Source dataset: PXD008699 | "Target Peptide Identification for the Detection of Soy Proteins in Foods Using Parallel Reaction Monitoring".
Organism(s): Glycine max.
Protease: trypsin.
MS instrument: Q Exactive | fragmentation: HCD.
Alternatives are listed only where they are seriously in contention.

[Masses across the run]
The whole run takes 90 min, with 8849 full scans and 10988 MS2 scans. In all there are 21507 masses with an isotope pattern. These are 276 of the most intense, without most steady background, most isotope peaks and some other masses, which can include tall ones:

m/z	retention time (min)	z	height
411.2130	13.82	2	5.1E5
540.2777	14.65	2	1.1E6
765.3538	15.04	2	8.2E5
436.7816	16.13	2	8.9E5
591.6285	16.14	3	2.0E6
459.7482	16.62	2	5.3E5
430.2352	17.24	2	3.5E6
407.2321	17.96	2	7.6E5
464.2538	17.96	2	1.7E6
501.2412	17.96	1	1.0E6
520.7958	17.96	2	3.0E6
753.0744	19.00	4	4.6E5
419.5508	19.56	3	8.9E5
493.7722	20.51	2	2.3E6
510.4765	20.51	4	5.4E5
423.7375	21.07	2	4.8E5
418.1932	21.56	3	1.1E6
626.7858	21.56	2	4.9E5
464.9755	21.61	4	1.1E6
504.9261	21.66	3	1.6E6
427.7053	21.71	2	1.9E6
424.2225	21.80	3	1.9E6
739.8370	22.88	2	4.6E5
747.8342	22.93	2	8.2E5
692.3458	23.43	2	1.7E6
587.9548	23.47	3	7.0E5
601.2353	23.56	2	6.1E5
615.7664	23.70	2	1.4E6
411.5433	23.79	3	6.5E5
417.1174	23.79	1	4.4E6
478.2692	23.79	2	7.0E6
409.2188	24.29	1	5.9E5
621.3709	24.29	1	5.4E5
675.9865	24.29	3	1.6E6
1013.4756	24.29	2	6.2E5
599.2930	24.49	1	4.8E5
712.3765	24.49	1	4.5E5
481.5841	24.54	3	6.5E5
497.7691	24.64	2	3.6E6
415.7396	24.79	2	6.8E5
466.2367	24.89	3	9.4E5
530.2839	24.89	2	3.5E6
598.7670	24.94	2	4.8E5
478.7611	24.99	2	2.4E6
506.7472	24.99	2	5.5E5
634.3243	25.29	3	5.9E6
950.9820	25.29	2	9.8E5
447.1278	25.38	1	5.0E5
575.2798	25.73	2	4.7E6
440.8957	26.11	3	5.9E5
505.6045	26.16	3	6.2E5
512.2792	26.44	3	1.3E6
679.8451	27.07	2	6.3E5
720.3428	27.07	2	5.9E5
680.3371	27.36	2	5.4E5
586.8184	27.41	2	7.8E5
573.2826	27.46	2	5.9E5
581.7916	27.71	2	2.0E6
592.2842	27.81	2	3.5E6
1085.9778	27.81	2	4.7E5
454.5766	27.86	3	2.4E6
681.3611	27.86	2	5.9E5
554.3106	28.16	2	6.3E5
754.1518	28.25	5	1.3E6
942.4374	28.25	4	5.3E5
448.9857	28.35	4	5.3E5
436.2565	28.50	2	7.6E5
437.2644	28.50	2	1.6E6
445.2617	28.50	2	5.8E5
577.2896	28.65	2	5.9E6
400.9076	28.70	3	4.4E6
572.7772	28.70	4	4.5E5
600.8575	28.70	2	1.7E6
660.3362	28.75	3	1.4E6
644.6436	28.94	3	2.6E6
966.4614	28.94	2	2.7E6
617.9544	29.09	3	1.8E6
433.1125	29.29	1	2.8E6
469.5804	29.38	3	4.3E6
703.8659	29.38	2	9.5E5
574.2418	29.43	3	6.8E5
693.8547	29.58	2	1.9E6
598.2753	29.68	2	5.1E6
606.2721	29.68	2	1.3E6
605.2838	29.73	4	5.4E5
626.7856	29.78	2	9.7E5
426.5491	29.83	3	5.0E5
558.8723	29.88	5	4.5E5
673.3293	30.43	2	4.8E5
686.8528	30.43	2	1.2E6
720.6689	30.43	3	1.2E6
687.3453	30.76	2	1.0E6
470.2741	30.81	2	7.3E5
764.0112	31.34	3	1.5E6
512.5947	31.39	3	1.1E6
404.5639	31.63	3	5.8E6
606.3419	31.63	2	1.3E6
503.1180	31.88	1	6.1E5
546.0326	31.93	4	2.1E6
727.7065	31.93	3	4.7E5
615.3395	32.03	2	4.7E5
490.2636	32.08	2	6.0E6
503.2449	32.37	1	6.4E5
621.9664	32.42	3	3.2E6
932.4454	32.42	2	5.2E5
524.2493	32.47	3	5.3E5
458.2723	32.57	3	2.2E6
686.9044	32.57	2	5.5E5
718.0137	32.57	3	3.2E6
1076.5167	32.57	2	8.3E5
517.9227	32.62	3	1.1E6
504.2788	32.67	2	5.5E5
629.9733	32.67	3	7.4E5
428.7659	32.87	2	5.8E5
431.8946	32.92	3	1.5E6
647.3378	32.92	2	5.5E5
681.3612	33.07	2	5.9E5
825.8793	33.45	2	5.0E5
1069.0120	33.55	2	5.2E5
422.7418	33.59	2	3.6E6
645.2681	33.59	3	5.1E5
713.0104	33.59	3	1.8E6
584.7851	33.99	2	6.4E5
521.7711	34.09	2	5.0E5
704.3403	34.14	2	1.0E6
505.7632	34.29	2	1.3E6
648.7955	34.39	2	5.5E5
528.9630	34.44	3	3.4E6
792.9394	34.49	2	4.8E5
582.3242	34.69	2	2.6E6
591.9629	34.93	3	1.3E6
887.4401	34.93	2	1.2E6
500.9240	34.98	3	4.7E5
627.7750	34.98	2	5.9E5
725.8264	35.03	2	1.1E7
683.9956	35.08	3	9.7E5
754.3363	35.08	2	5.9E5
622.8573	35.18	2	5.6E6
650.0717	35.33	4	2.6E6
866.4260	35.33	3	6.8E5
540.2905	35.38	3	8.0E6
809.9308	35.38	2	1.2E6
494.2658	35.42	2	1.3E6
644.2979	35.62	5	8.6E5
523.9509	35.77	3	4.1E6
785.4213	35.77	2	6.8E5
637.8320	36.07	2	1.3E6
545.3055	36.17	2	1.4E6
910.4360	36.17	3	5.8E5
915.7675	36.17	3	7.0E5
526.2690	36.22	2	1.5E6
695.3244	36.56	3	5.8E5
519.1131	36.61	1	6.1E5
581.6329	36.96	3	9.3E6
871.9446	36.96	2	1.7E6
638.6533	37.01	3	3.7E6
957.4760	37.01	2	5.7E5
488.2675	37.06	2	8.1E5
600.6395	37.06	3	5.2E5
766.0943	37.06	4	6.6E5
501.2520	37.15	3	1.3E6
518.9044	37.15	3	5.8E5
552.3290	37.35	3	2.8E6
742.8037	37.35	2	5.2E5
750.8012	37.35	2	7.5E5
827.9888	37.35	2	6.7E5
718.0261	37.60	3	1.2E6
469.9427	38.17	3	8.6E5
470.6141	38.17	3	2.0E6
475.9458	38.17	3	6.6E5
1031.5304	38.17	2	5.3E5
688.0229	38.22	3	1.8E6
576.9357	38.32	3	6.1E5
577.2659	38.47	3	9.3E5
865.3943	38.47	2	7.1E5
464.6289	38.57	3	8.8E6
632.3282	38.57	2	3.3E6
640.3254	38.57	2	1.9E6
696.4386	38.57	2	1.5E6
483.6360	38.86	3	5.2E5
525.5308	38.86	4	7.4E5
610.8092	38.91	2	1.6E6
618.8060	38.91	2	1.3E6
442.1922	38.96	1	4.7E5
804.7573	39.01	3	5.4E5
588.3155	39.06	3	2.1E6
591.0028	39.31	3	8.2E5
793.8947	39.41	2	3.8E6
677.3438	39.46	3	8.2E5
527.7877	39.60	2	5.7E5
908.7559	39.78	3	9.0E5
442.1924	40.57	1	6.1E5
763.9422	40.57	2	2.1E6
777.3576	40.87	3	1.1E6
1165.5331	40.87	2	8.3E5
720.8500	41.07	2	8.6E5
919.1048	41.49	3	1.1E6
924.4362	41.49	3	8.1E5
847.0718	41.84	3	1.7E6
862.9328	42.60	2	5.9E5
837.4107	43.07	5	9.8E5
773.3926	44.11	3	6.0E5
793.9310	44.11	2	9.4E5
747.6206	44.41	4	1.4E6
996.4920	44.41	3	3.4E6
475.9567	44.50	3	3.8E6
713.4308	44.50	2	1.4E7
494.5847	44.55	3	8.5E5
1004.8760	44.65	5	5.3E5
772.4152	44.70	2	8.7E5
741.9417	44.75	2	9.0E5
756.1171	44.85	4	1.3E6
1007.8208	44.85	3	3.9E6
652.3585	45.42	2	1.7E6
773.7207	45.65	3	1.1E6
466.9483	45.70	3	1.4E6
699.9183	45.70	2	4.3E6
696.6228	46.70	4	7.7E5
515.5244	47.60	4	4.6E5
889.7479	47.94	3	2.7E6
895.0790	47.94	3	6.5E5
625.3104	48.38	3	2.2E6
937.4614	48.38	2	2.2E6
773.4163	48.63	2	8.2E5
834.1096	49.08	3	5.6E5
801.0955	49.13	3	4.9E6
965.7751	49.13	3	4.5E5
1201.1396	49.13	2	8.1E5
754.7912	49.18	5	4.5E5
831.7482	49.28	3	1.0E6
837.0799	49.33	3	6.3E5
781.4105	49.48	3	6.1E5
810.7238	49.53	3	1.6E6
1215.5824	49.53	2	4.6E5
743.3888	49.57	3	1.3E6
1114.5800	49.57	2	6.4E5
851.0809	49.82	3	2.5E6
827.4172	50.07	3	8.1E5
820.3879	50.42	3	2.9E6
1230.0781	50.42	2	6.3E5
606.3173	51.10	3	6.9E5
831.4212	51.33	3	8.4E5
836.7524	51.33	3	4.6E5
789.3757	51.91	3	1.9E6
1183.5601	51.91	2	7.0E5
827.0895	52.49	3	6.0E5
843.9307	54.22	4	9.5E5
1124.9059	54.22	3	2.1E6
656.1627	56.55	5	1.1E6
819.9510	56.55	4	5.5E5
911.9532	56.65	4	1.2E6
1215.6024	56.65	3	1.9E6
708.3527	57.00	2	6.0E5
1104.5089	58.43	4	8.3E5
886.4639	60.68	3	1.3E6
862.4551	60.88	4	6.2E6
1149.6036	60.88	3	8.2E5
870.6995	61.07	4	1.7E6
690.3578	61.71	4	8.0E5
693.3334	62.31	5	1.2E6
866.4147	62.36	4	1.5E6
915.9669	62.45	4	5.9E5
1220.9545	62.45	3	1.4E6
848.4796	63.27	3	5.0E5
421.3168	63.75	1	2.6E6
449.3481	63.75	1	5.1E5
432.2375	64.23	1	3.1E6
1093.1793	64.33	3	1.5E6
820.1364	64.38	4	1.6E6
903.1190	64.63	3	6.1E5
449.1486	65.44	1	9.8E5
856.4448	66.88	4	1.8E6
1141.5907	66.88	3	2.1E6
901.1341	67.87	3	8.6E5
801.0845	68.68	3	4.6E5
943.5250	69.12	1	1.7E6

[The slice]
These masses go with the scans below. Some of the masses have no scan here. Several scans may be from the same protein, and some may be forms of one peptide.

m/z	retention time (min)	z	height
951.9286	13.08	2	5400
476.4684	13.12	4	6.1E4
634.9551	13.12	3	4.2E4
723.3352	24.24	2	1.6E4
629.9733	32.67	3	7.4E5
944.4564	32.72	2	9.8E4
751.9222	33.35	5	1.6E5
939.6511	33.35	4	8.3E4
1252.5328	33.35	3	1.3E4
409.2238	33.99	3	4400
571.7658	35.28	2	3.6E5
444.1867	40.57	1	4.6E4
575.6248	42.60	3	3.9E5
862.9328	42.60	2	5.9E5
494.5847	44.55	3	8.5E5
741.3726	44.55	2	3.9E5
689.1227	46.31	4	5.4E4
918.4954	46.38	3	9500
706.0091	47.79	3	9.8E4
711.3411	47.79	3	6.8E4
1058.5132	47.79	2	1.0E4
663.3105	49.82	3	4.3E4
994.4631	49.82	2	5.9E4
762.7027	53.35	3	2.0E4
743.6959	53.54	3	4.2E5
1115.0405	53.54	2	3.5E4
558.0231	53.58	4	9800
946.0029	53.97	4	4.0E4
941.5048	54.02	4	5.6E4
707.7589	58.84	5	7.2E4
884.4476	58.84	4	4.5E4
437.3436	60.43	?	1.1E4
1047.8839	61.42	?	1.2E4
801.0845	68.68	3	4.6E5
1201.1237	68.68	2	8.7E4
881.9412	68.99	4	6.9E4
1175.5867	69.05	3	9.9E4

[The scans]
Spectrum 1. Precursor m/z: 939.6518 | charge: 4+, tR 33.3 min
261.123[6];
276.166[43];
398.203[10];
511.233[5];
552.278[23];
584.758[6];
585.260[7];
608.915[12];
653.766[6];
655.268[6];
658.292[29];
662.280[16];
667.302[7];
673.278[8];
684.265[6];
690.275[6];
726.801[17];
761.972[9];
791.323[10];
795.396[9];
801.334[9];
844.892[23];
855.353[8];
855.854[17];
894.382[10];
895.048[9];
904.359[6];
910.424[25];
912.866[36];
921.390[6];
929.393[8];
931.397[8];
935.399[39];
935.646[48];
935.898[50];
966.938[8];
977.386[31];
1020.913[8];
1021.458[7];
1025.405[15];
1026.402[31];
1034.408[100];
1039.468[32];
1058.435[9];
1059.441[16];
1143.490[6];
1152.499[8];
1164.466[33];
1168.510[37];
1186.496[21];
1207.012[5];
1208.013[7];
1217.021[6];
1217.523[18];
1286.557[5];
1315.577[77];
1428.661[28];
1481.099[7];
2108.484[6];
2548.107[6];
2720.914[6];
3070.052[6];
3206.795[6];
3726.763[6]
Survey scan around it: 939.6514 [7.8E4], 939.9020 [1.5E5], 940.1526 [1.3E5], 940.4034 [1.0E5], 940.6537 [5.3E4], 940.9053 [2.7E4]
Shortlist:
1. EREEEQQEQHEEQDENPYIFEEDKDFETR 99%
Labelled peaks: 261.123 int(PY) | 276.166 y2 | 398.203 y6^2 | 511.233 y8-H2O^2 | 552.278 y4 | 584.758 y9^2 | 585.260 y9^2 M+1 | 608.915 b14^3 | 653.766 b10-NH3^2 | 655.268 b5-H2O | 658.292 y10^2 | 662.280 b10^2 | 667.302 y5 | 673.278 b5 | 726.801 b11^2 | 791.323 b12^2 | 795.396 y6 | 801.334 b6 | 844.892 y13^2 | 855.353 b13^2 | 904.359 b14-NH3^2 | 910.424 y7 | 912.866 b14^2 | 929.393 b7 | 935.399 parent-NH3^4 | 935.646 parent-NH3^4 M+1 | 935.898 parent-NH3^4 M+2 | 977.386 b15^2 | 1021.458 y8-H2O | 1025.405 b16-H2O^2 | 1034.408 b16^2 | 1039.468 y8 | 1058.435 b8 | 1143.490 y18-H2O^2 | 1152.499 y18^2 | 1164.466 b18^2 | 1168.510 y9 | 1186.496 b9 | 1208.013 y19-H2O^2 | 1217.021 y19^2 | 1315.577 y10 | 1428.661 y11 | 1481.099 b23^2

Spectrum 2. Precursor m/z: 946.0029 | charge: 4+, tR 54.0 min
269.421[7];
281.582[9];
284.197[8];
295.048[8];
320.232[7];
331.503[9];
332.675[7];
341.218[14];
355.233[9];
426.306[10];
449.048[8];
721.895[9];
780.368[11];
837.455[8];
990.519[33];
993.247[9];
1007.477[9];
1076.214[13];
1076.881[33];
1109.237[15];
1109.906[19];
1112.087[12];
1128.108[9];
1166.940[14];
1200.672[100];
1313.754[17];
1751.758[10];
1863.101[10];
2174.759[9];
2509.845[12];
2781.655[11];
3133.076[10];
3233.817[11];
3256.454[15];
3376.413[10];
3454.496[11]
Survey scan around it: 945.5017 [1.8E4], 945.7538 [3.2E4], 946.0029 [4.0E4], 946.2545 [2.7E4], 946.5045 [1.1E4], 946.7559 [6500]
Shortlist:
1. AVLGLVSESETEKITLEPGDM[Oxidation]IHIPAGTPLYIVNR isolated at M+2 55%
Labelled peaks: 284.197 b3 | 341.218 b4 | 990.519 y18^2 | 1076.214 y29^3 | 1109.237 y30^3 | 1200.672 y11 | 1313.754 y12

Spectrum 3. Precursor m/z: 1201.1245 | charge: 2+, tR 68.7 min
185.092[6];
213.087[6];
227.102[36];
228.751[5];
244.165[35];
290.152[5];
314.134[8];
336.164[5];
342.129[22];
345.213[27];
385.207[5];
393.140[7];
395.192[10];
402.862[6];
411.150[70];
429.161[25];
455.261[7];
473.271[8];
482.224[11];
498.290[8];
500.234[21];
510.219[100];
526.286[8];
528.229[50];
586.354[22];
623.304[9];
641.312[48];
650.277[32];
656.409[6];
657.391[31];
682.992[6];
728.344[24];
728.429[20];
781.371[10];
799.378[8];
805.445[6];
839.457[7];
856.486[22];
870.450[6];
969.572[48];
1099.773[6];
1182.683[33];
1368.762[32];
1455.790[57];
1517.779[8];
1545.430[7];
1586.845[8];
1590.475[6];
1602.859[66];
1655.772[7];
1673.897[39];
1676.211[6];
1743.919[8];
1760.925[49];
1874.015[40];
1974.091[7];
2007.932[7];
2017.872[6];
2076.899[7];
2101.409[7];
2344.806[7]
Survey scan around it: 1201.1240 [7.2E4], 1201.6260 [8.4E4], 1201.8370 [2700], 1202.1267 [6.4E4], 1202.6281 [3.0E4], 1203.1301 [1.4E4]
Shortlist:
1. DPESVLSAFSWNVLQAALQTPK 99%
Labelled peaks: 185.092 a2 | 213.087 b2 | 227.102 int(PE) | 244.165 y2 | 314.134 a3 | 342.129 b3 | 345.213 y3 | 411.150 b4-H2O | 429.161 b4 | 455.261 y4-H2O | 473.271 y4 | 500.234 a5 | 510.219 b5-H2O | 526.286 int(PESVL) | 528.229 b5 | 586.354 y5 | 623.304 b6-H2O | 641.312 b6 | 657.391 y6 | 728.344 b7 | 728.429 y7 | 781.371 b8-H2O | 799.378 b8 | 839.457 y8-NH3 | 856.486 y8 | 969.572 y9 | 1182.683 y11 | 1368.762 y12 | 1455.790 y13 | 1602.859 y14 | 1673.897 y15 | 1743.919 y16-NH3 | 1760.925 y16 | 1874.015 y17

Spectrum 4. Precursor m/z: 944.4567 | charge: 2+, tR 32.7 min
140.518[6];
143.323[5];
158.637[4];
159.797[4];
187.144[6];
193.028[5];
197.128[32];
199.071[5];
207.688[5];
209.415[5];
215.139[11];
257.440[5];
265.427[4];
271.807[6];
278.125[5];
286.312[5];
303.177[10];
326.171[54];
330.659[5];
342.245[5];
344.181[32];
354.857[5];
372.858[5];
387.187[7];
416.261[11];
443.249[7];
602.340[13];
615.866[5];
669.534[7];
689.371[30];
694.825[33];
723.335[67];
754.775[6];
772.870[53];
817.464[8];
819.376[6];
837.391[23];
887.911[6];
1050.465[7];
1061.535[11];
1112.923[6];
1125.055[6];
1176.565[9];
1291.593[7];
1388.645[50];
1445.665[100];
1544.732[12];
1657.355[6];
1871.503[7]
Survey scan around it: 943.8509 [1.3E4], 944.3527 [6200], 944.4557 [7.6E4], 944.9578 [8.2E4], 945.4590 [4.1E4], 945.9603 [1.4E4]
Shortlist:
1. LTEVGPDDDEKSWLQR 99%
Labelled peaks: 187.144 a2 | 197.128 b2-H2O | 215.139 b2 | 303.177 y2 | 326.171 b3-H2O | 344.181 b3 | 387.187 int(TEVG) | 416.261 y3 | 443.249 b4 | 602.340 y4 | 689.371 y5 | 694.825 y11^2 | 723.335 y12^2 | 772.870 y13^2 | 817.464 y6 | 837.391 y14^2 | 887.911 y15^2 | 1061.535 y8 | 1176.565 y9 | 1291.593 y10 | 1388.645 y11 | 1445.665 y12 | 1544.732 y13

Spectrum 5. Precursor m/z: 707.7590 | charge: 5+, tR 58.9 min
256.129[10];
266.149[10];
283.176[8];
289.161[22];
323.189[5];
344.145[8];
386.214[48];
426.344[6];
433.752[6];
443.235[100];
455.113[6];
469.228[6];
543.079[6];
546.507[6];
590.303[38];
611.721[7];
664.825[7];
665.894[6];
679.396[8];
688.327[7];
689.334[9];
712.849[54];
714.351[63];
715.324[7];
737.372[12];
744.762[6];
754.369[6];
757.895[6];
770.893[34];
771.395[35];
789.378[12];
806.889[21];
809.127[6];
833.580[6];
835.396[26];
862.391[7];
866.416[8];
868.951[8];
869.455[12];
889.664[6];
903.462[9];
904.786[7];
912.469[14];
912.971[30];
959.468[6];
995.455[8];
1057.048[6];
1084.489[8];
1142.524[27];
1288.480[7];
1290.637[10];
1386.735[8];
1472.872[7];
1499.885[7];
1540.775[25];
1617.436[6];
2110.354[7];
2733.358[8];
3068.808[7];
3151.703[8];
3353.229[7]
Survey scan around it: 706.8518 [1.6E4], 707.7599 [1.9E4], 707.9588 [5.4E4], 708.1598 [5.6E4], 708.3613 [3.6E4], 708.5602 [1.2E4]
Shortlist:
1. DENDKLFLAMLHIPVSVSTPGKFEEFFGPGGR 99%
Labelled peaks: 256.129 int(TPG) | 283.176 int(PGK) | 289.161 y3 | 386.214 y4 | 443.235 y5 | 590.303 y6 | 688.327 int(PGKFEE) | 712.849 y13^2 | 714.351 b12^2 | 715.324 b6 | 737.372 y7 | 754.369 y14-H2O^2 | 770.893 b13^2 | 771.395 b13^2 M+1 | 806.889 y15^2 | 862.391 b7 | 866.416 y8 | 868.951 b15^2 | 869.455 b15^2 M+1 | 903.462 b16-H2O^2 | 912.469 b16^2 | 912.971 b16^2 M+1 | 995.455 y9 | 1142.524 y10 | 1290.637 b11 | 1540.775 b13

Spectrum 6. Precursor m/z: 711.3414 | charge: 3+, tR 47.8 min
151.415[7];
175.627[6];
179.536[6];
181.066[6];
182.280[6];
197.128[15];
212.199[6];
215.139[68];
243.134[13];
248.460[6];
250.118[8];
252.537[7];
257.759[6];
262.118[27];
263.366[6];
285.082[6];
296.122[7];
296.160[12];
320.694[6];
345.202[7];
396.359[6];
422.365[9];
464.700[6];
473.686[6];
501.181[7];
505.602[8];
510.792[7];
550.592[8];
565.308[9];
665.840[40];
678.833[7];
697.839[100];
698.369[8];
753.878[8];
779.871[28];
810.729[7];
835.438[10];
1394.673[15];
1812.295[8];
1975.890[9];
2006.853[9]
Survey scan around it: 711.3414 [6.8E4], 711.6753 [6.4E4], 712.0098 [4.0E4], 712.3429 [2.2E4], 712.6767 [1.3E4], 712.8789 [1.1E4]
Shortlist:
1. ELAFNYPSEM[Oxidation]VNGVFDRK 60%
Labelled peaks: 215.139 a2 | 243.134 b2 | 262.118 int(FN) | 296.160 b3-H2O | 565.308 y4 | 665.840 y12-CH4SO^2 | 697.839 y12^2 | 835.438 y7 | 1394.673 y12

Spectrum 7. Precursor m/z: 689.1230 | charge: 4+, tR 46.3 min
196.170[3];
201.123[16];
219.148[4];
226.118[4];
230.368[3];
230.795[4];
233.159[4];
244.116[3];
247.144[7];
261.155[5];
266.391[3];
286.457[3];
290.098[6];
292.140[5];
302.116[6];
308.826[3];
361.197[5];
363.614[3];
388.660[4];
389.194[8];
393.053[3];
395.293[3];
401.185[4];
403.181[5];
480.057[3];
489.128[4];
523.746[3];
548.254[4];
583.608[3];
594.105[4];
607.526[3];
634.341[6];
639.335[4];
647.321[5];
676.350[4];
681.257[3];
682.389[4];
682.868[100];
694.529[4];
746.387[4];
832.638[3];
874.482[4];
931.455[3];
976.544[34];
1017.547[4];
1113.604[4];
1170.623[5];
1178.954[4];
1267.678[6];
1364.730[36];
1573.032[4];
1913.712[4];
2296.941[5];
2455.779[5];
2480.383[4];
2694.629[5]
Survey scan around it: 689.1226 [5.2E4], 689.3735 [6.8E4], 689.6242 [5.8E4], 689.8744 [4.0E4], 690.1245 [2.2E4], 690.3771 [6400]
Shortlist:
1. ISSDLKPGM[Oxidation]VFVVPPGHPFVTIASNK 90%
Labelled peaks: 201.123 b2 | 219.148 int(VF-CO) | 247.144 int(VF) | 261.155 y2 | 290.098 int(SSD) | 292.140 int(PGH) | 302.116 int(PGM[Oxidation]) | 389.194 int(PPGH) | 401.185 int(PGM[Oxidation]V) | 403.181 b4 | 548.254 int(PGM[Oxidation]VF) | 634.341 y12^2 | 647.321 int(PGM[Oxidation]VFV) | 682.868 y13^2 | 976.544 y9 | 1113.604 y10 | 1170.623 y11 | 1267.678 y12 | 1364.730 y13

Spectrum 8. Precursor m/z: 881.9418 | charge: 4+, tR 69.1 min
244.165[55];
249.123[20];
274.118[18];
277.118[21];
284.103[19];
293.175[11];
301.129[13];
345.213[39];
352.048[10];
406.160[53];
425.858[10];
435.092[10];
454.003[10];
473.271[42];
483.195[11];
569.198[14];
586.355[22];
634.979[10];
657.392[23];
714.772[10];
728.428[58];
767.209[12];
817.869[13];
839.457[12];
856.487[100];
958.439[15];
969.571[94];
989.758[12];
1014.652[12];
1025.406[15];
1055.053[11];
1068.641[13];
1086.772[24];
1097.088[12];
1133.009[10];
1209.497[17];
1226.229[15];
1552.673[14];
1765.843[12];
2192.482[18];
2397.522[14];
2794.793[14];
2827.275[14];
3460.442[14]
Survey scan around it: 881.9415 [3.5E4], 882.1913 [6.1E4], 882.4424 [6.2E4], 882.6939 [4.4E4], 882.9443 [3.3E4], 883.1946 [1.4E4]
Compared with scan 3, the neutral mass is about 1123.50 Da heavier. Shared peaks include scan 3's y2, y3, y4, y5, y6, y7, y8 and y9. Shifted by that mass: that scan's b4 to 1552.673 (b14 here).
Shortlist:
1. FEEFFGPGGRDPESVLSAFSWNVLQAALQTPK 90%
Labelled peaks: 244.165 y2 | 249.123 a2 | 274.118 int(SW) | 277.118 b2 | 301.129 int(WN) | 345.213 y3 | 406.160 b3 | 473.271 y4 | 586.355 y5 | 657.392 y6 | 728.428 y7 | 839.457 y8-NH3 | 856.487 y8 | 969.571 y9 | 1068.641 y10 | 1552.673 b14

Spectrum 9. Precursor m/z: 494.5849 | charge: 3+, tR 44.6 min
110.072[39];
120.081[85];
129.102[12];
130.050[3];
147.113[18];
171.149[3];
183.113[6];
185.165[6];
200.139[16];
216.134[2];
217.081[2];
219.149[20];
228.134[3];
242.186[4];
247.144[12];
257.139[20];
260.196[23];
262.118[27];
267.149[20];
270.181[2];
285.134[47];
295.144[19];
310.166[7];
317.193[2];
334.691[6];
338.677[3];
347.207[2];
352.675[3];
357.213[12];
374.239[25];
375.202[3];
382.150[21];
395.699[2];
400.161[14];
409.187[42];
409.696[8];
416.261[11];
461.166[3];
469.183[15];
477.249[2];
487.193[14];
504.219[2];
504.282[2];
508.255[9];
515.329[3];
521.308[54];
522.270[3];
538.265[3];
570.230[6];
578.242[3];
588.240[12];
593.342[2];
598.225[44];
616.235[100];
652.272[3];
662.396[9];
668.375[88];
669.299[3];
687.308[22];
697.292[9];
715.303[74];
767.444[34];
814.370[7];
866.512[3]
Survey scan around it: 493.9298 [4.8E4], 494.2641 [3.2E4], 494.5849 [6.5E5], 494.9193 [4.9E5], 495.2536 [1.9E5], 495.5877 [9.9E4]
Shortlist:
1. HFDSEVVFFNIK 99%
Labelled peaks: 110.072 imm H | 120.081 imm F | 129.102 y1-H2O | 147.113 y1 | 200.139 int(NI-CO) | 217.081 int(SE) | 219.149 int(VF-CO) | 228.134 int(NI) | 242.186 y2-H2O | 247.144 int(VF) | 257.139 a2 | 260.196 y2 | 262.118 int(FN) | 267.149 int(FF-CO) | 285.134 b2 | 295.144 int(FF) | 334.691 y5^2 | 357.213 y3-NH3 | 374.239 y3 | 375.202 int(FNI) | 382.150 b3-H2O | 400.161 b3 | 409.187 int(FFN) | 469.183 b4-H2O | 487.193 b4 | 504.282 y4-NH3 | 508.255 int(VFFN) | 521.308 y4 | 522.270 int(FFNI) | 588.240 a5 | 598.225 b5-H2O | 616.235 b5 | 668.375 y5 | 687.308 a6 | 697.292 b6-H2O | 715.303 b6 | 767.444 y6 | 814.370 b7 | 866.512 y7

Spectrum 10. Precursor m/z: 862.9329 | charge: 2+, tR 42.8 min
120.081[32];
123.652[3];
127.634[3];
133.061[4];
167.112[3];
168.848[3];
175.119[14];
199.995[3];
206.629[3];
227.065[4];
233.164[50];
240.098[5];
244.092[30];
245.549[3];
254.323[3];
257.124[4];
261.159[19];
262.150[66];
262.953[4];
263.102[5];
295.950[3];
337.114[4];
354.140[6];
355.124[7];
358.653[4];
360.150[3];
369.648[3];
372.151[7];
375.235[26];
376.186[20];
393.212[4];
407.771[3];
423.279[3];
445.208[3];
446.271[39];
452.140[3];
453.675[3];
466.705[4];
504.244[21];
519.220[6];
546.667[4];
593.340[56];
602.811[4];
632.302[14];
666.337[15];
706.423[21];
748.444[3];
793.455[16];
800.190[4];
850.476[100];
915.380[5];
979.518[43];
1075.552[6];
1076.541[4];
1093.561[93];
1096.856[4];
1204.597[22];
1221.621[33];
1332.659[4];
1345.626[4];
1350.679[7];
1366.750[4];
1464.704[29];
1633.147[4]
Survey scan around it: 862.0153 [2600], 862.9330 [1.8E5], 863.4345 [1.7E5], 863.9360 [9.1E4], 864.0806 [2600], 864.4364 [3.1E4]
Shortlist:
1. LFDQQNEGSIFAISR 99%
Labelled peaks: 120.081 imm F | 175.119 y1 | 233.164 a2 | 244.092 int(DQ) | 257.124 int(QQ) | 261.159 b2 | 262.150 y2 | 263.102 int(FD) | 372.151 int(DQQ) | 375.235 y3 | 376.186 b3 | 446.271 y4 | 504.244 b4 | 519.220 int(FDQQ) | 593.340 y5 | 632.302 b5 | 666.337 y12-H2O^2 | 706.423 y6 | 793.455 y7 | 850.476 y8 | 915.380 b8-NH3 | 979.518 y9 | 1075.552 y10-H2O | 1076.541 y10-NH3 | 1093.561 y10 | 1204.597 y11-NH3 | 1221.621 y11 | 1332.659 y12-NH3 | 1464.704 y13

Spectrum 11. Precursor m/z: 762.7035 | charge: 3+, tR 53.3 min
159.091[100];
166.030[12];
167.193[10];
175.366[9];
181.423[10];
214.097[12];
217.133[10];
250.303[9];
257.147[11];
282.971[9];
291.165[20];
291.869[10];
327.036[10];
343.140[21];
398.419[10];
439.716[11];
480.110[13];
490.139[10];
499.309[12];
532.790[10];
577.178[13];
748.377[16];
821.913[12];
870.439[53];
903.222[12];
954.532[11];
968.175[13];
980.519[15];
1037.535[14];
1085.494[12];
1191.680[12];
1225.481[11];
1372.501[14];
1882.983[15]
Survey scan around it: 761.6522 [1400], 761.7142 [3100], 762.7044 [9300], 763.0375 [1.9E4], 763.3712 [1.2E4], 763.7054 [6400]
Shortlist:
1. SSWWPFGGESKPQFNIFSK[Carbamidomethyl] 15%
2. SSWWPFGGESK[Carbamidomethyl]PQFNIFSK 15%
3. SSWWPFGGE[Carbamidomethyl]SKPQFNIFSK 5%
The doubt is over which residue is modified.
Labelled peaks for the first candidate: 159.091 imm W | 291.165 y2 | 343.140 b3-H2O | 748.377 y13^2 | 821.913 y14^2 | 870.439 y15^2 | 1037.535 y8

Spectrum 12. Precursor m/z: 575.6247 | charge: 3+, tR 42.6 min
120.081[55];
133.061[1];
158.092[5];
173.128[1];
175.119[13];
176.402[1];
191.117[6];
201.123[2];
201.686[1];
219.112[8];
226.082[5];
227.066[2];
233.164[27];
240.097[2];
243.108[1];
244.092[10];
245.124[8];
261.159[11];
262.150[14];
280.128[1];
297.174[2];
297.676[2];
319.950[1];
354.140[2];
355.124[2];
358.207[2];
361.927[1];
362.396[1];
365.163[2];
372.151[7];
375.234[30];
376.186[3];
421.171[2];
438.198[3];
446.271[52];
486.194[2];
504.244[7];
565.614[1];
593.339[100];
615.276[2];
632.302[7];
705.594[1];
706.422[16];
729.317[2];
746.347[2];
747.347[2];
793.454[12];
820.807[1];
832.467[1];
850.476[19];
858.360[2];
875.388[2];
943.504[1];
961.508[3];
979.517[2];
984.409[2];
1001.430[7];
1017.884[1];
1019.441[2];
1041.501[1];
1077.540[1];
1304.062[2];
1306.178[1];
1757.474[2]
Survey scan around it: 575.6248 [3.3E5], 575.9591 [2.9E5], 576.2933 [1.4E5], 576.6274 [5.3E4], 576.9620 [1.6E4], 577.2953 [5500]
Same neutral mass as scan 10, in a different charge state and at about the same time. Recurring here: scan 10's y2, y3, y4, y5, y6, y7, y8 and y9.
Shortlist:
1. LFDQQNEGSIFAISR 99%
Labelled peaks: 120.081 imm F | 158.092 y1-NH3 | 173.128 int(SI-CO) | 175.119 y1 | 191.117 int(FA-CO) | 201.123 int(SI) | 219.112 int(FA) | 233.164 a2 | 243.108 int(QN) | 244.092 int(DQ) | 245.124 y2-NH3 | 261.159 b2 | 262.150 y2 | 297.174 y5^2 | 358.207 y3-NH3 | 372.151 int(DQQ) | 375.234 y3 | 376.186 b3 | 446.271 y4 | 486.194 int(DQQN) | 504.244 b4 | 593.339 y5 | 615.276 b5-NH3 | 632.302 b5 | 706.422 y6 | 729.317 b6-NH3 | 746.347 b6 | 793.454 y7 | 832.467 y8-H2O | 850.476 y8 | 858.360 b7-NH3 | 875.388 b7 | 961.508 y9-H2O | 979.517 y9 | 1001.430 b9-H2O | 1019.441 b9

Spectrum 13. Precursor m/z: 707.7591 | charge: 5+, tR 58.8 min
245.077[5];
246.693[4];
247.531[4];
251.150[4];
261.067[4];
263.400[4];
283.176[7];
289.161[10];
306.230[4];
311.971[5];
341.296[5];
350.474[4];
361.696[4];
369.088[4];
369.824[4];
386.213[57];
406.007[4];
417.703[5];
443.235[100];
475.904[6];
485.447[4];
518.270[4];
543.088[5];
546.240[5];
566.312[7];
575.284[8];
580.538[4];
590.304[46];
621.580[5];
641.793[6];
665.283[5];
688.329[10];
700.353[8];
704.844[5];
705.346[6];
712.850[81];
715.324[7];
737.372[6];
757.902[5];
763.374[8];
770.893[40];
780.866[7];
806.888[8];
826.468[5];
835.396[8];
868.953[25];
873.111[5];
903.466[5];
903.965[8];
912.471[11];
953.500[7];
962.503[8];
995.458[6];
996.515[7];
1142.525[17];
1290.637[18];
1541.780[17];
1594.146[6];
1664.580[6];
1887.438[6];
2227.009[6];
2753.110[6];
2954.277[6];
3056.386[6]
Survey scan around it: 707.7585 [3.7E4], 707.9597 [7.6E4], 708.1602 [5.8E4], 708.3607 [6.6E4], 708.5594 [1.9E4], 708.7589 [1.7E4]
The same precursor as scan 5 and at about the same time. The peaks in common include scan 5's y4, y5, y6, y7, y9, y10, y13^2 and y15^2.
Shortlist:
1. DENDKLFLAMLHIPVSVSTPGKFEEFFGPGGR 99%
Labelled peaks: 245.077 b2 | 251.150 int(LH) | 283.176 int(PGK) | 289.161 y3 | 386.213 y4 | 443.235 y5 | 590.304 y6 | 688.329 int(PGKFEE) | 705.346 b12-H2O^2 | 712.850 y13^2 | 715.324 b6 | 737.372 y7 | 763.374 y14^2 | 770.893 b13^2 | 806.888 y15^2 | 868.953 b15^2 | 903.466 b16-H2O^2 | 903.965 b16-NH3^2 | 912.471 b16^2 | 995.458 y9 | 996.515 b18-H2O^2 | 1142.525 y10 | 1290.637 b11

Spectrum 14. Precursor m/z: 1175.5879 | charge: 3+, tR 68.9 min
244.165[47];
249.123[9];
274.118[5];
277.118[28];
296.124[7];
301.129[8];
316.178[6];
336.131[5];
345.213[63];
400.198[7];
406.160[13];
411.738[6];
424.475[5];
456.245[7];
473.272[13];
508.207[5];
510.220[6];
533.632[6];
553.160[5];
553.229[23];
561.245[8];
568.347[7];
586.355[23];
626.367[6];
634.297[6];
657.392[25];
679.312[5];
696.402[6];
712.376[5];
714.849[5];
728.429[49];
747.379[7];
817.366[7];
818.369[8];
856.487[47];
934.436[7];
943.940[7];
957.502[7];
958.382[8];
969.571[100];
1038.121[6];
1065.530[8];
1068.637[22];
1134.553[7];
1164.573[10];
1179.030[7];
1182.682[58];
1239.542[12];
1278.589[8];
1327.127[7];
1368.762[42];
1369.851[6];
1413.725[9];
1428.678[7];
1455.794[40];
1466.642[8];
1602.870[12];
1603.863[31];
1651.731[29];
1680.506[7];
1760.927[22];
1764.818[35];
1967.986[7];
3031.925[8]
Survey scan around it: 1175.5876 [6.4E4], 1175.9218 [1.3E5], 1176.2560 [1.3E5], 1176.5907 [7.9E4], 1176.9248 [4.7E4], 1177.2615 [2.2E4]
Same neutral mass as scan 8, at another charge and at about the same time. Recurring here: that scan's y3, y4, y5, y6, y7, y8, y9 and y10.
Shortlist:
1. FEEFFGPGGRDPESVLSAFSWNVLQAALQTPK 99%
Labelled peaks: 244.165 y2 | 249.123 a2 | 274.118 int(SW) | 277.118 b2 | 301.129 int(WN) | 345.213 y3 | 400.198 int(WNV) | 406.160 b3 | 456.245 y4-NH3 | 473.272 y4 | 553.229 b4 | 568.347 y5-H2O | 586.355 y5 | 657.392 y6 | 728.429 y7 | 817.366 b15-H2O^2 | 856.487 y8 | 969.571 y9 | 1068.637 y10 | 1182.682 y11 | 1239.542 b11 | 1278.589 b23^2 | 1368.762 y12 | 1455.794 y13 | 1602.870 y14 | 1651.731 b15 | 1760.927 y16 | 1764.818 b16

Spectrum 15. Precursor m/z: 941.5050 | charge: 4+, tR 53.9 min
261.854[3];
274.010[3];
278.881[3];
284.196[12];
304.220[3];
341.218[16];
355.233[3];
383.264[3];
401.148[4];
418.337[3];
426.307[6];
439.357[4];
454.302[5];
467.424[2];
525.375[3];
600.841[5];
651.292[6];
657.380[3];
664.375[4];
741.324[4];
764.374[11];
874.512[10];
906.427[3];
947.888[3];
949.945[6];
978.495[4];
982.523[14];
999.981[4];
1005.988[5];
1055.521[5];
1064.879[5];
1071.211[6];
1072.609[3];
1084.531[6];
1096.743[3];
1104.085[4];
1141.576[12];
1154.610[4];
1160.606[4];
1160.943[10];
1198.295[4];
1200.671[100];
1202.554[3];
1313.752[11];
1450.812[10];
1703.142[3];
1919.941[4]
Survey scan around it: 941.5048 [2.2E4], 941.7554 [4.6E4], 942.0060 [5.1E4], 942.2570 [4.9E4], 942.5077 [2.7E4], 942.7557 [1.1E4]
Shortlist:
1. AVLGLVSESETEKITLEPGDMIHIPAGTPLYIVNR 90%
Labelled peaks: 284.196 b3 | 341.218 b4 | 383.264 int(VLGL) | 401.148 int(PGDM) | 426.307 a5 | 454.302 b5 | 600.841 y11^2 | 651.292 int(PGDMIH) | 657.380 y12^2 | 664.375 y5 | 874.512 y7 | 982.523 y18^2 | 1160.606 y32^3 | 1160.943 y32^3 M+1 | 1198.295 y33^3 | 1200.671 y11 | 1313.752 y12 | 1450.812 y13

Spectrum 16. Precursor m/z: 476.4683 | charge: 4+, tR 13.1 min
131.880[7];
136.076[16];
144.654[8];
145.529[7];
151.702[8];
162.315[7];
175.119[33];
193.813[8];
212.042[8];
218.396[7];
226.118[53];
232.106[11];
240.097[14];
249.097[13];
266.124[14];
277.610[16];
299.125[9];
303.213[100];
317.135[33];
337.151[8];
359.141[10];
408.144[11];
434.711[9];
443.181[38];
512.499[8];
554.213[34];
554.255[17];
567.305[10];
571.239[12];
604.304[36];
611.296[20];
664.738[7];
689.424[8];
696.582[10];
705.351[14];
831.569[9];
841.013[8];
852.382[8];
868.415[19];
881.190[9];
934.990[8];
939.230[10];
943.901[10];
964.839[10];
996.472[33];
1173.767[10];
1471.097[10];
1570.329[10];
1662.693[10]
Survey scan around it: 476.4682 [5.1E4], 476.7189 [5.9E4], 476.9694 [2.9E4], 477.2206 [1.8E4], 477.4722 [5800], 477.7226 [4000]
Shortlist:
1. HQC[Carbamidomethyl]QQPQQYTEGDKR 99%
Labelled peaks: 136.076 imm Y | 175.119 y1 | 226.118 int(QP) | 249.097 b2-NH3 | 266.124 b2 | 277.610 b4^2 | 303.213 y2 | 408.144 b3-H2O | 434.711 y7^2 | 554.213 b4 | 554.255 y9-NH3^2 | 604.304 y5 | 611.296 y10^2 | 705.351 y6 | 868.415 y7 | 996.472 y8

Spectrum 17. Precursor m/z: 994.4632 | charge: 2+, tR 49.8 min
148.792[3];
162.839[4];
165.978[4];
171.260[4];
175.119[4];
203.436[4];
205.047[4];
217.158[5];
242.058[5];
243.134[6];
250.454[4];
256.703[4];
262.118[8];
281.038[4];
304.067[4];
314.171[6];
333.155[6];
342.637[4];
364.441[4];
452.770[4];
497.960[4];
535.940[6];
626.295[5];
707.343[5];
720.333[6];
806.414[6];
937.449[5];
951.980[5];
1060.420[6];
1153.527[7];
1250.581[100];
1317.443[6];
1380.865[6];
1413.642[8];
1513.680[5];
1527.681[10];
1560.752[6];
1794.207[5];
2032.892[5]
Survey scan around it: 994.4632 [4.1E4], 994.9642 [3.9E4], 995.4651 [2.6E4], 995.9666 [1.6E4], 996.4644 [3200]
Shortlist:
1. ELAFNYPSEMVNGVFDR 99%
Labelled peaks: 175.119 y1 | 243.134 b2 | 262.118 int(FN) | 314.171 b3 | 333.155 int(AFN) | 707.343 y6 | 720.333 b6-H2O | 806.414 y7 | 937.449 y8 | 1153.527 y10 | 1250.581 y11 | 1413.642 y12 | 1527.681 y13

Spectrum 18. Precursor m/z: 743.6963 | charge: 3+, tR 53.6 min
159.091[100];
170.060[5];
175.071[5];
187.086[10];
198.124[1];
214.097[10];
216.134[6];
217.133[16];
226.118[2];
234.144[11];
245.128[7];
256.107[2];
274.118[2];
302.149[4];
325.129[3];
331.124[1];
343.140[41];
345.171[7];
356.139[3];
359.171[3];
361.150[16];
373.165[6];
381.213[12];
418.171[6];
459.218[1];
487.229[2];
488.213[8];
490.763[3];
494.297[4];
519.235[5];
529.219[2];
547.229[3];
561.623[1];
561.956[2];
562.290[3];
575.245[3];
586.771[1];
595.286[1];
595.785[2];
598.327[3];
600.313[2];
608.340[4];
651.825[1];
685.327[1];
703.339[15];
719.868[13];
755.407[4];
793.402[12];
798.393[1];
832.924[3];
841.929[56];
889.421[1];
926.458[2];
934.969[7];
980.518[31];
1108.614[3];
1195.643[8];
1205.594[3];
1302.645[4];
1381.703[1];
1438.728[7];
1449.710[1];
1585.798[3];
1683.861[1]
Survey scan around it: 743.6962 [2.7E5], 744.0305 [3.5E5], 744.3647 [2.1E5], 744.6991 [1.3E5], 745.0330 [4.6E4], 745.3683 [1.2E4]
Shortlist:
1. SSWWPFGGESKPQFNIFSK 99%
Labelled peaks: 159.091 imm W | 175.071 b2 | 198.124 int(PQ-CO) | 216.134 y2-H2O | 217.133 int(PF-CO) | 226.118 int(PQ) | 234.144 y2 | 245.128 int(PF) | 256.107 int(SW-H2O) | 274.118 int(SW) | 302.149 int(PFG) | 331.124 int(GGES) | 343.140 b3-H2O | 345.171 int(WW-CO) | 359.171 int(PFGG) | 361.150 b3 | 373.165 int(WW) | 381.213 y3 | 487.229 int(PQFN) | 488.213 int(PFGGE) | 490.763 y8^2 | 494.297 y4 | 519.235 a4 | 529.219 b4-H2O | 547.229 b4 | 575.245 int(PFGGES) | 598.327 y10^2 | 600.313 int(PQFNI) | 608.340 y5 | 719.868 y13^2 | 755.407 y6 | 793.402 y14^2 | 832.924 y15-H2O^2 | 841.929 y15^2 | 926.458 y16-NH3^2 | 934.969 y16^2 | 980.518 y8 | 1108.614 y9 | 1195.643 y10 | 1381.703 y12 | 1438.728 y13 | 1585.798 y14

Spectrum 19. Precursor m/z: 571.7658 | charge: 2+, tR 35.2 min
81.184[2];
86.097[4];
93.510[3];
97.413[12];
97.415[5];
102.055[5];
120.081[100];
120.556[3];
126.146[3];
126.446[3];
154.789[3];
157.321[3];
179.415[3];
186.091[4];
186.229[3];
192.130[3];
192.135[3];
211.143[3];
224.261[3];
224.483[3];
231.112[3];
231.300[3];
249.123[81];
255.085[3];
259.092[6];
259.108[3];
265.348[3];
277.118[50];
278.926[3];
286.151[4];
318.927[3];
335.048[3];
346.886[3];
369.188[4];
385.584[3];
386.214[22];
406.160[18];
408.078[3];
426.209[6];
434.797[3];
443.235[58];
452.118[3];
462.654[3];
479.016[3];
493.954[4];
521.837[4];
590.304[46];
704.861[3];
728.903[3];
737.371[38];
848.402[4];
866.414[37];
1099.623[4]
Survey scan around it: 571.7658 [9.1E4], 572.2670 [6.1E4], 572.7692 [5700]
Compared with scan 5, the neutral mass is about 2392.24 Da lighter. Shared peaks include scan 5's y4, y5, y6, y7 and y8.
Shortlist:
1. FEEFFGPGGR 99%
Labelled peaks: 102.055 imm E | 120.081 imm F | 249.123 a2 | 259.092 int(EE) | 259.108 b2-H2O | 277.118 b2 | 369.188 y7^2 | 386.214 y4 | 406.160 b3 | 426.209 y5-NH3 | 443.235 y5 | 590.304 y6 | 737.371 y7 | 848.402 y8-H2O | 866.414 y8

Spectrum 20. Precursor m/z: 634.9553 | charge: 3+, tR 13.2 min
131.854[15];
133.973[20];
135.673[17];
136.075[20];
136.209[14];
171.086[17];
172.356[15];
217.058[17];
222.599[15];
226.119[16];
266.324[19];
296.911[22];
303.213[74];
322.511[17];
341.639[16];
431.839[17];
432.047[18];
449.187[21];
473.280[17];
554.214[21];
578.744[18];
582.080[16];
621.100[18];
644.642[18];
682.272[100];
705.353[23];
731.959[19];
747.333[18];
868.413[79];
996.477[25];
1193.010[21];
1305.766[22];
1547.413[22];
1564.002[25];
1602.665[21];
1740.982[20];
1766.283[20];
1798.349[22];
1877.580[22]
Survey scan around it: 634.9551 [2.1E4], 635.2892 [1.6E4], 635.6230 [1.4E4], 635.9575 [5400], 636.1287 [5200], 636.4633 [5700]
The same neutral mass as scan 16, in a different charge state and at about the same time. Recurring here: scan 16's b4, y2, y6, y7 and y8.
Shortlist:
1. HQC[Carbamidomethyl]QQPQQYTEGDKR 90%
Labelled peaks: 136.075 imm Y | 303.213 y2 | 341.639 b5^2 | 554.214 b4 | 682.272 b5 | 705.353 y6 | 747.333 int(PQQYTE) | 868.413 y7 | 996.477 y8

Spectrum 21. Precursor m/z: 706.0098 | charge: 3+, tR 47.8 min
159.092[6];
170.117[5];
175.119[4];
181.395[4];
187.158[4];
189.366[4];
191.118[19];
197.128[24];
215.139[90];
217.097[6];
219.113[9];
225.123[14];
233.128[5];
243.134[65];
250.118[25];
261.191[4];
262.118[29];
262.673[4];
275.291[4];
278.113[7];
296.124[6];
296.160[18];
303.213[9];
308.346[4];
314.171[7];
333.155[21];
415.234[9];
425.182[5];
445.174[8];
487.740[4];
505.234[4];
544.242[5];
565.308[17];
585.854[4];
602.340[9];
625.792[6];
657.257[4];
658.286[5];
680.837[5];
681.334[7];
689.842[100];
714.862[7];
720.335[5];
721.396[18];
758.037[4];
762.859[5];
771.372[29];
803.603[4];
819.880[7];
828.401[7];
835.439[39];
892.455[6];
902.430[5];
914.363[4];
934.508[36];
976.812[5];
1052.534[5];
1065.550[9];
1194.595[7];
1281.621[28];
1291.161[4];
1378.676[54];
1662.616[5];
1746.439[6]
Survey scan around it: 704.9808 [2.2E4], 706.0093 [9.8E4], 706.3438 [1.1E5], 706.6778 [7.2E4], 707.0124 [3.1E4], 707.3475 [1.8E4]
Against scan 17, the neutral mass is about 128.10 Da heavier. Recurring here: that scan's b2 and b3. Shifted by that mass: scan 17's y1 to 303.213 (y2 here), y6 to 835.439 (y7 here), y7 to 934.508 (y8 here), y8 to 1065.550 (y9 here), y10 to 1281.621 (y11 here).
Shortlist:
1. ELAFNYPSEMVNGVFDRK 99%
Labelled peaks: 191.118 int(AF-CO) | 215.139 a2 | 219.113 int(AF) | 225.123 b2-H2O | 243.134 b2 | 250.118 int(NY-CO) | 262.118 int(FN) | 278.113 int(NY) | 296.160 b3-H2O | 303.213 y2 | 314.171 b3 | 333.155 int(AFN) | 425.182 int(FNY) | 445.174 int(PSEM) | 544.242 int(PSEMV) | 565.308 y4 | 658.286 int(PSEMVN) | 680.837 y12-H2O^2 | 681.334 y12-NH3^2 | 689.842 y12^2 | 720.335 b6-H2O | 721.396 y6 | 762.859 y13-NH3^2 | 771.372 y13^2 | 819.880 y14-NH3^2 | 828.401 y14^2 | 835.439 y7 | 934.508 y8 | 1065.550 y9 | 1194.595 y10 | 1281.621 y11 | 1378.676 y12

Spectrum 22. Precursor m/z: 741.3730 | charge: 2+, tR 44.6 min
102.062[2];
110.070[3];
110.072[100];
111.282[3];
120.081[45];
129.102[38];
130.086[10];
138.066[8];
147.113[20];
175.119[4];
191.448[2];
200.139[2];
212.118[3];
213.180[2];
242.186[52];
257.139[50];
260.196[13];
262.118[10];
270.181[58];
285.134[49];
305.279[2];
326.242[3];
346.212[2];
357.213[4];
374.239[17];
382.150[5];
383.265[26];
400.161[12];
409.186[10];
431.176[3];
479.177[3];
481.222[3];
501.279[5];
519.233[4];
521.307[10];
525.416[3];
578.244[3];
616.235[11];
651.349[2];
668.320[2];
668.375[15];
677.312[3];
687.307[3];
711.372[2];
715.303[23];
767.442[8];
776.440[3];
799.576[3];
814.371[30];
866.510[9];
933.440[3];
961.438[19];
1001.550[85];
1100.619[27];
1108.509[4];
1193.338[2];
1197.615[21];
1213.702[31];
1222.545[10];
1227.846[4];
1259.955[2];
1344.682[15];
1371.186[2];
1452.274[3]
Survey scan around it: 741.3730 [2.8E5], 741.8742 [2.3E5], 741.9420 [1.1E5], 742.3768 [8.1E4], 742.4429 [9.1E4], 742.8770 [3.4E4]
Same neutral mass as scan 9, at another charge and at about the same time. The peaks in common include scan 9's b7, y1, y2, y3, y4, y5, y6 and y7.
Shortlist:
1. HFDSEVVFFNIK 99%
Labelled peaks: 110.072 imm H | 120.081 imm F | 129.102 y1-H2O | 130.086 y1-NH3 | 147.113 y1 | 242.186 y2-H2O | 257.139 a2 | 260.196 y2 | 262.118 int(FN) | 285.134 b2 | 346.212 int(VVF) | 357.213 y3-NH3 | 374.239 y3 | 382.150 b3-H2O | 400.161 b3 | 409.186 int(FFN) | 431.176 int(DSEV) | 479.177 int(FDSE) | 481.222 b8^2 | 521.307 y4 | 616.235 b5 | 651.349 y5-NH3 | 668.320 b11^2 | 668.375 y5 | 687.307 a6 | 715.303 b6 | 767.442 y6 | 814.371 b7 | 866.510 y7 | 933.440 a8 | 961.438 b8 | 1108.509 b9 | 1197.615 y10 | 1222.545 b10 | 1344.682 y11

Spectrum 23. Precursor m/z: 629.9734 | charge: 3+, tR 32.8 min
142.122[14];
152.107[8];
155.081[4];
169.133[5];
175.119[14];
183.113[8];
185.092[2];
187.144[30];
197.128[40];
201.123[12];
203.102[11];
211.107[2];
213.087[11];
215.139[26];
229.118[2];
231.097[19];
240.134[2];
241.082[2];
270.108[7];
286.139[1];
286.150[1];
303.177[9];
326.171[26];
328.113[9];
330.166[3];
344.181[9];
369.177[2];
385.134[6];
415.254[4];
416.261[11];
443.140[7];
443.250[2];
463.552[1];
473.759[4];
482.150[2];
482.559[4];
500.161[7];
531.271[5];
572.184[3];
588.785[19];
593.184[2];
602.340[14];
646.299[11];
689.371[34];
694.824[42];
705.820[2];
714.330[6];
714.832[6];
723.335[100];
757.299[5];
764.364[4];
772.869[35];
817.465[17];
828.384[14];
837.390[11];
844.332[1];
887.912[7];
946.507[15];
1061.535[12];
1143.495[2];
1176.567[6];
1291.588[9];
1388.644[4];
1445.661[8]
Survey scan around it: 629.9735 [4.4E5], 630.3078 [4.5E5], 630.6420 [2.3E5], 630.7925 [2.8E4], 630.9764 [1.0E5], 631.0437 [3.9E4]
The same neutral mass as scan 4, at another charge and at about the same time. Shared peaks include that scan's y10, y11, y11^2, y12, y12^2, y13^2, y14^2 and y15^2.
Shortlist:
1. LTEVGPDDDEKSWLQR 99%
Labelled peaks: 155.081 int(GP) | 175.119 y1 | 185.092 int(PD-CO) | 187.144 a2 | 197.128 b2-H2O | 201.123 int(EV-CO) | 203.102 int(TE-CO) | 211.107 int(EV-H2O) | 213.087 int(PD) | 215.139 b2 | 229.118 int(EV) | 231.097 int(TE) | 270.108 int(GPD) | 286.139 int(EVG) | 286.150 y2-NH3 | 303.177 y2 | 326.171 b3-H2O | 328.113 int(PDD) | 330.166 int(TEV) | 344.181 b3 | 369.177 int(VGPD) | 385.134 int(GPDD) | 415.254 a4 | 416.261 y3 | 443.140 int(PDDD) | 443.250 b4 | 473.759 y7^2 | 531.271 y8^2 | 572.184 int(PDDDE) | 588.785 y9^2 | 602.340 y4 | 646.299 y10^2 | 689.371 y5 | 694.824 y11^2 | 714.330 y12-H2O^2 | 714.832 y12-H2O^2 M+1 | 723.335 y12^2 | 772.869 y13^2 | 817.465 y6 | 828.384 y14-H2O^2 | 837.390 y14^2 | 887.912 y15^2 | 946.507 y7 | 1061.535 y8 | 1176.567 y9 | 1291.588 y10 | 1388.644 y11 | 1445.661 y12

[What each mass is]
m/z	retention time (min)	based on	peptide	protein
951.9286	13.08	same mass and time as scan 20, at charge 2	HQC[Carbamidomethyl]QQPQQYTEGDKR	a variant or close relative of SBP
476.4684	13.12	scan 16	HQC[Carbamidomethyl]QQPQQYTEGDKR	a variant or close relative of SBP
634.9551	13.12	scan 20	HQC[Carbamidomethyl]QQPQQYTEGDKR	a variant or close relative of SBP
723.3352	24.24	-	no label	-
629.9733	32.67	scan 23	LTEVGPDDDEKSWLQR	SBP
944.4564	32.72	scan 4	LTEVGPDDDEKSWLQR	SBP
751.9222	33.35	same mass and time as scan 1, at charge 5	EREEEQQEQHEEQDENPYIFEEDKDFETR	SBP
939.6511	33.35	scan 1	EREEEQQEQHEEQDENPYIFEEDKDFETR	SBP
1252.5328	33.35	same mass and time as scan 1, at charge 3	EREEEQQEQHEEQDENPYIFEEDKDFETR	SBP
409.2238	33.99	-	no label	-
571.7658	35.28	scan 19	FEEFFGPGGR	a variant or close relative of SBP
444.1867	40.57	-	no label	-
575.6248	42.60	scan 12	LFDQQNEGSIFAISR	a variant or close relative of SBP
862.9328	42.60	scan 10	LFDQQNEGSIFAISR	a variant or close relative of SBP
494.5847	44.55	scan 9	HFDSEVVFFNIK	SBP
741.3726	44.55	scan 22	HFDSEVVFFNIK	SBP
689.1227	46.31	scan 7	ISSDLKPGM[Oxidation]VFVVPPGHPFVTIASNK	SBP
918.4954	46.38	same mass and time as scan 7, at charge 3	ISSDLKPGM[Oxidation]VFVVPPGHPFVTIASNK	SBP
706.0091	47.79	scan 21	ELAFNYPSEMVNGVFDRK	a variant or close relative of SBP
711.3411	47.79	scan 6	ELAFNYPSEM[Oxidation]VNGVFDRK (uncertain)	a variant or close relative of SBP, if the peptide is right
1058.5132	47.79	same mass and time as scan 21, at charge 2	ELAFNYPSEMVNGVFDRK	a variant or close relative of SBP
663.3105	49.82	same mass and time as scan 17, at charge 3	ELAFNYPSEMVNGVFDR	a variant or close relative of SBP
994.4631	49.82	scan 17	ELAFNYPSEMVNGVFDR	a variant or close relative of SBP
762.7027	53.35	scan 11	SSWWPFGGESKPQFNIFSK[Carbamidomethyl] (only a guess)	SBP, if the peptide is right
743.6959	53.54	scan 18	SSWWPFGGESKPQFNIFSK	SBP
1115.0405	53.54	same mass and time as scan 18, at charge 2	SSWWPFGGESKPQFNIFSK	SBP
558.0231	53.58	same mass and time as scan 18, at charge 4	SSWWPFGGESKPQFNIFSK	SBP
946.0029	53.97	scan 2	AVLGLVSESETEKITLEPGDM[Oxidation]IHIPAGTPLYIVNR isolated at M+2 (uncertain)	SBP, if the peptide is right
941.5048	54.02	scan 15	AVLGLVSESETEKITLEPGDMIHIPAGTPLYIVNR	SBP
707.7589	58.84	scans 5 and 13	DENDKLFLAMLHIPVSVSTPGKFEEFFGPGGR	a variant or close relative of SBP
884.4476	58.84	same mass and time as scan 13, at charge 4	DENDKLFLAMLHIPVSVSTPGKFEEFFGPGGR	a variant or close relative of SBP
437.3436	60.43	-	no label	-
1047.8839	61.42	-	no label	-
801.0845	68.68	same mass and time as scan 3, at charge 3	DPESVLSAFSWNVLQAALQTPK	SBP
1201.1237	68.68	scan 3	DPESVLSAFSWNVLQAALQTPK	SBP
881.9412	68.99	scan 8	FEEFFGPGGRDPESVLSAFSWNVLQAALQTPK	a variant or close relative of SBP
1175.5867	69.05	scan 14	FEEFFGPGGRDPESVLSAFSWNVLQAALQTPK	a variant or close relative of SBP

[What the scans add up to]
- Scans 1, 3, 4, 5, 7, 8, 9, 10, 12, 13, 14, 15, 16, 17, 18, 19, 20, 21, 22 and 23: 14 peptides of Sucrose-binding protein (SBP, Q04672) or of its close relatives. Scans 2, 6 and 11 may belong here too.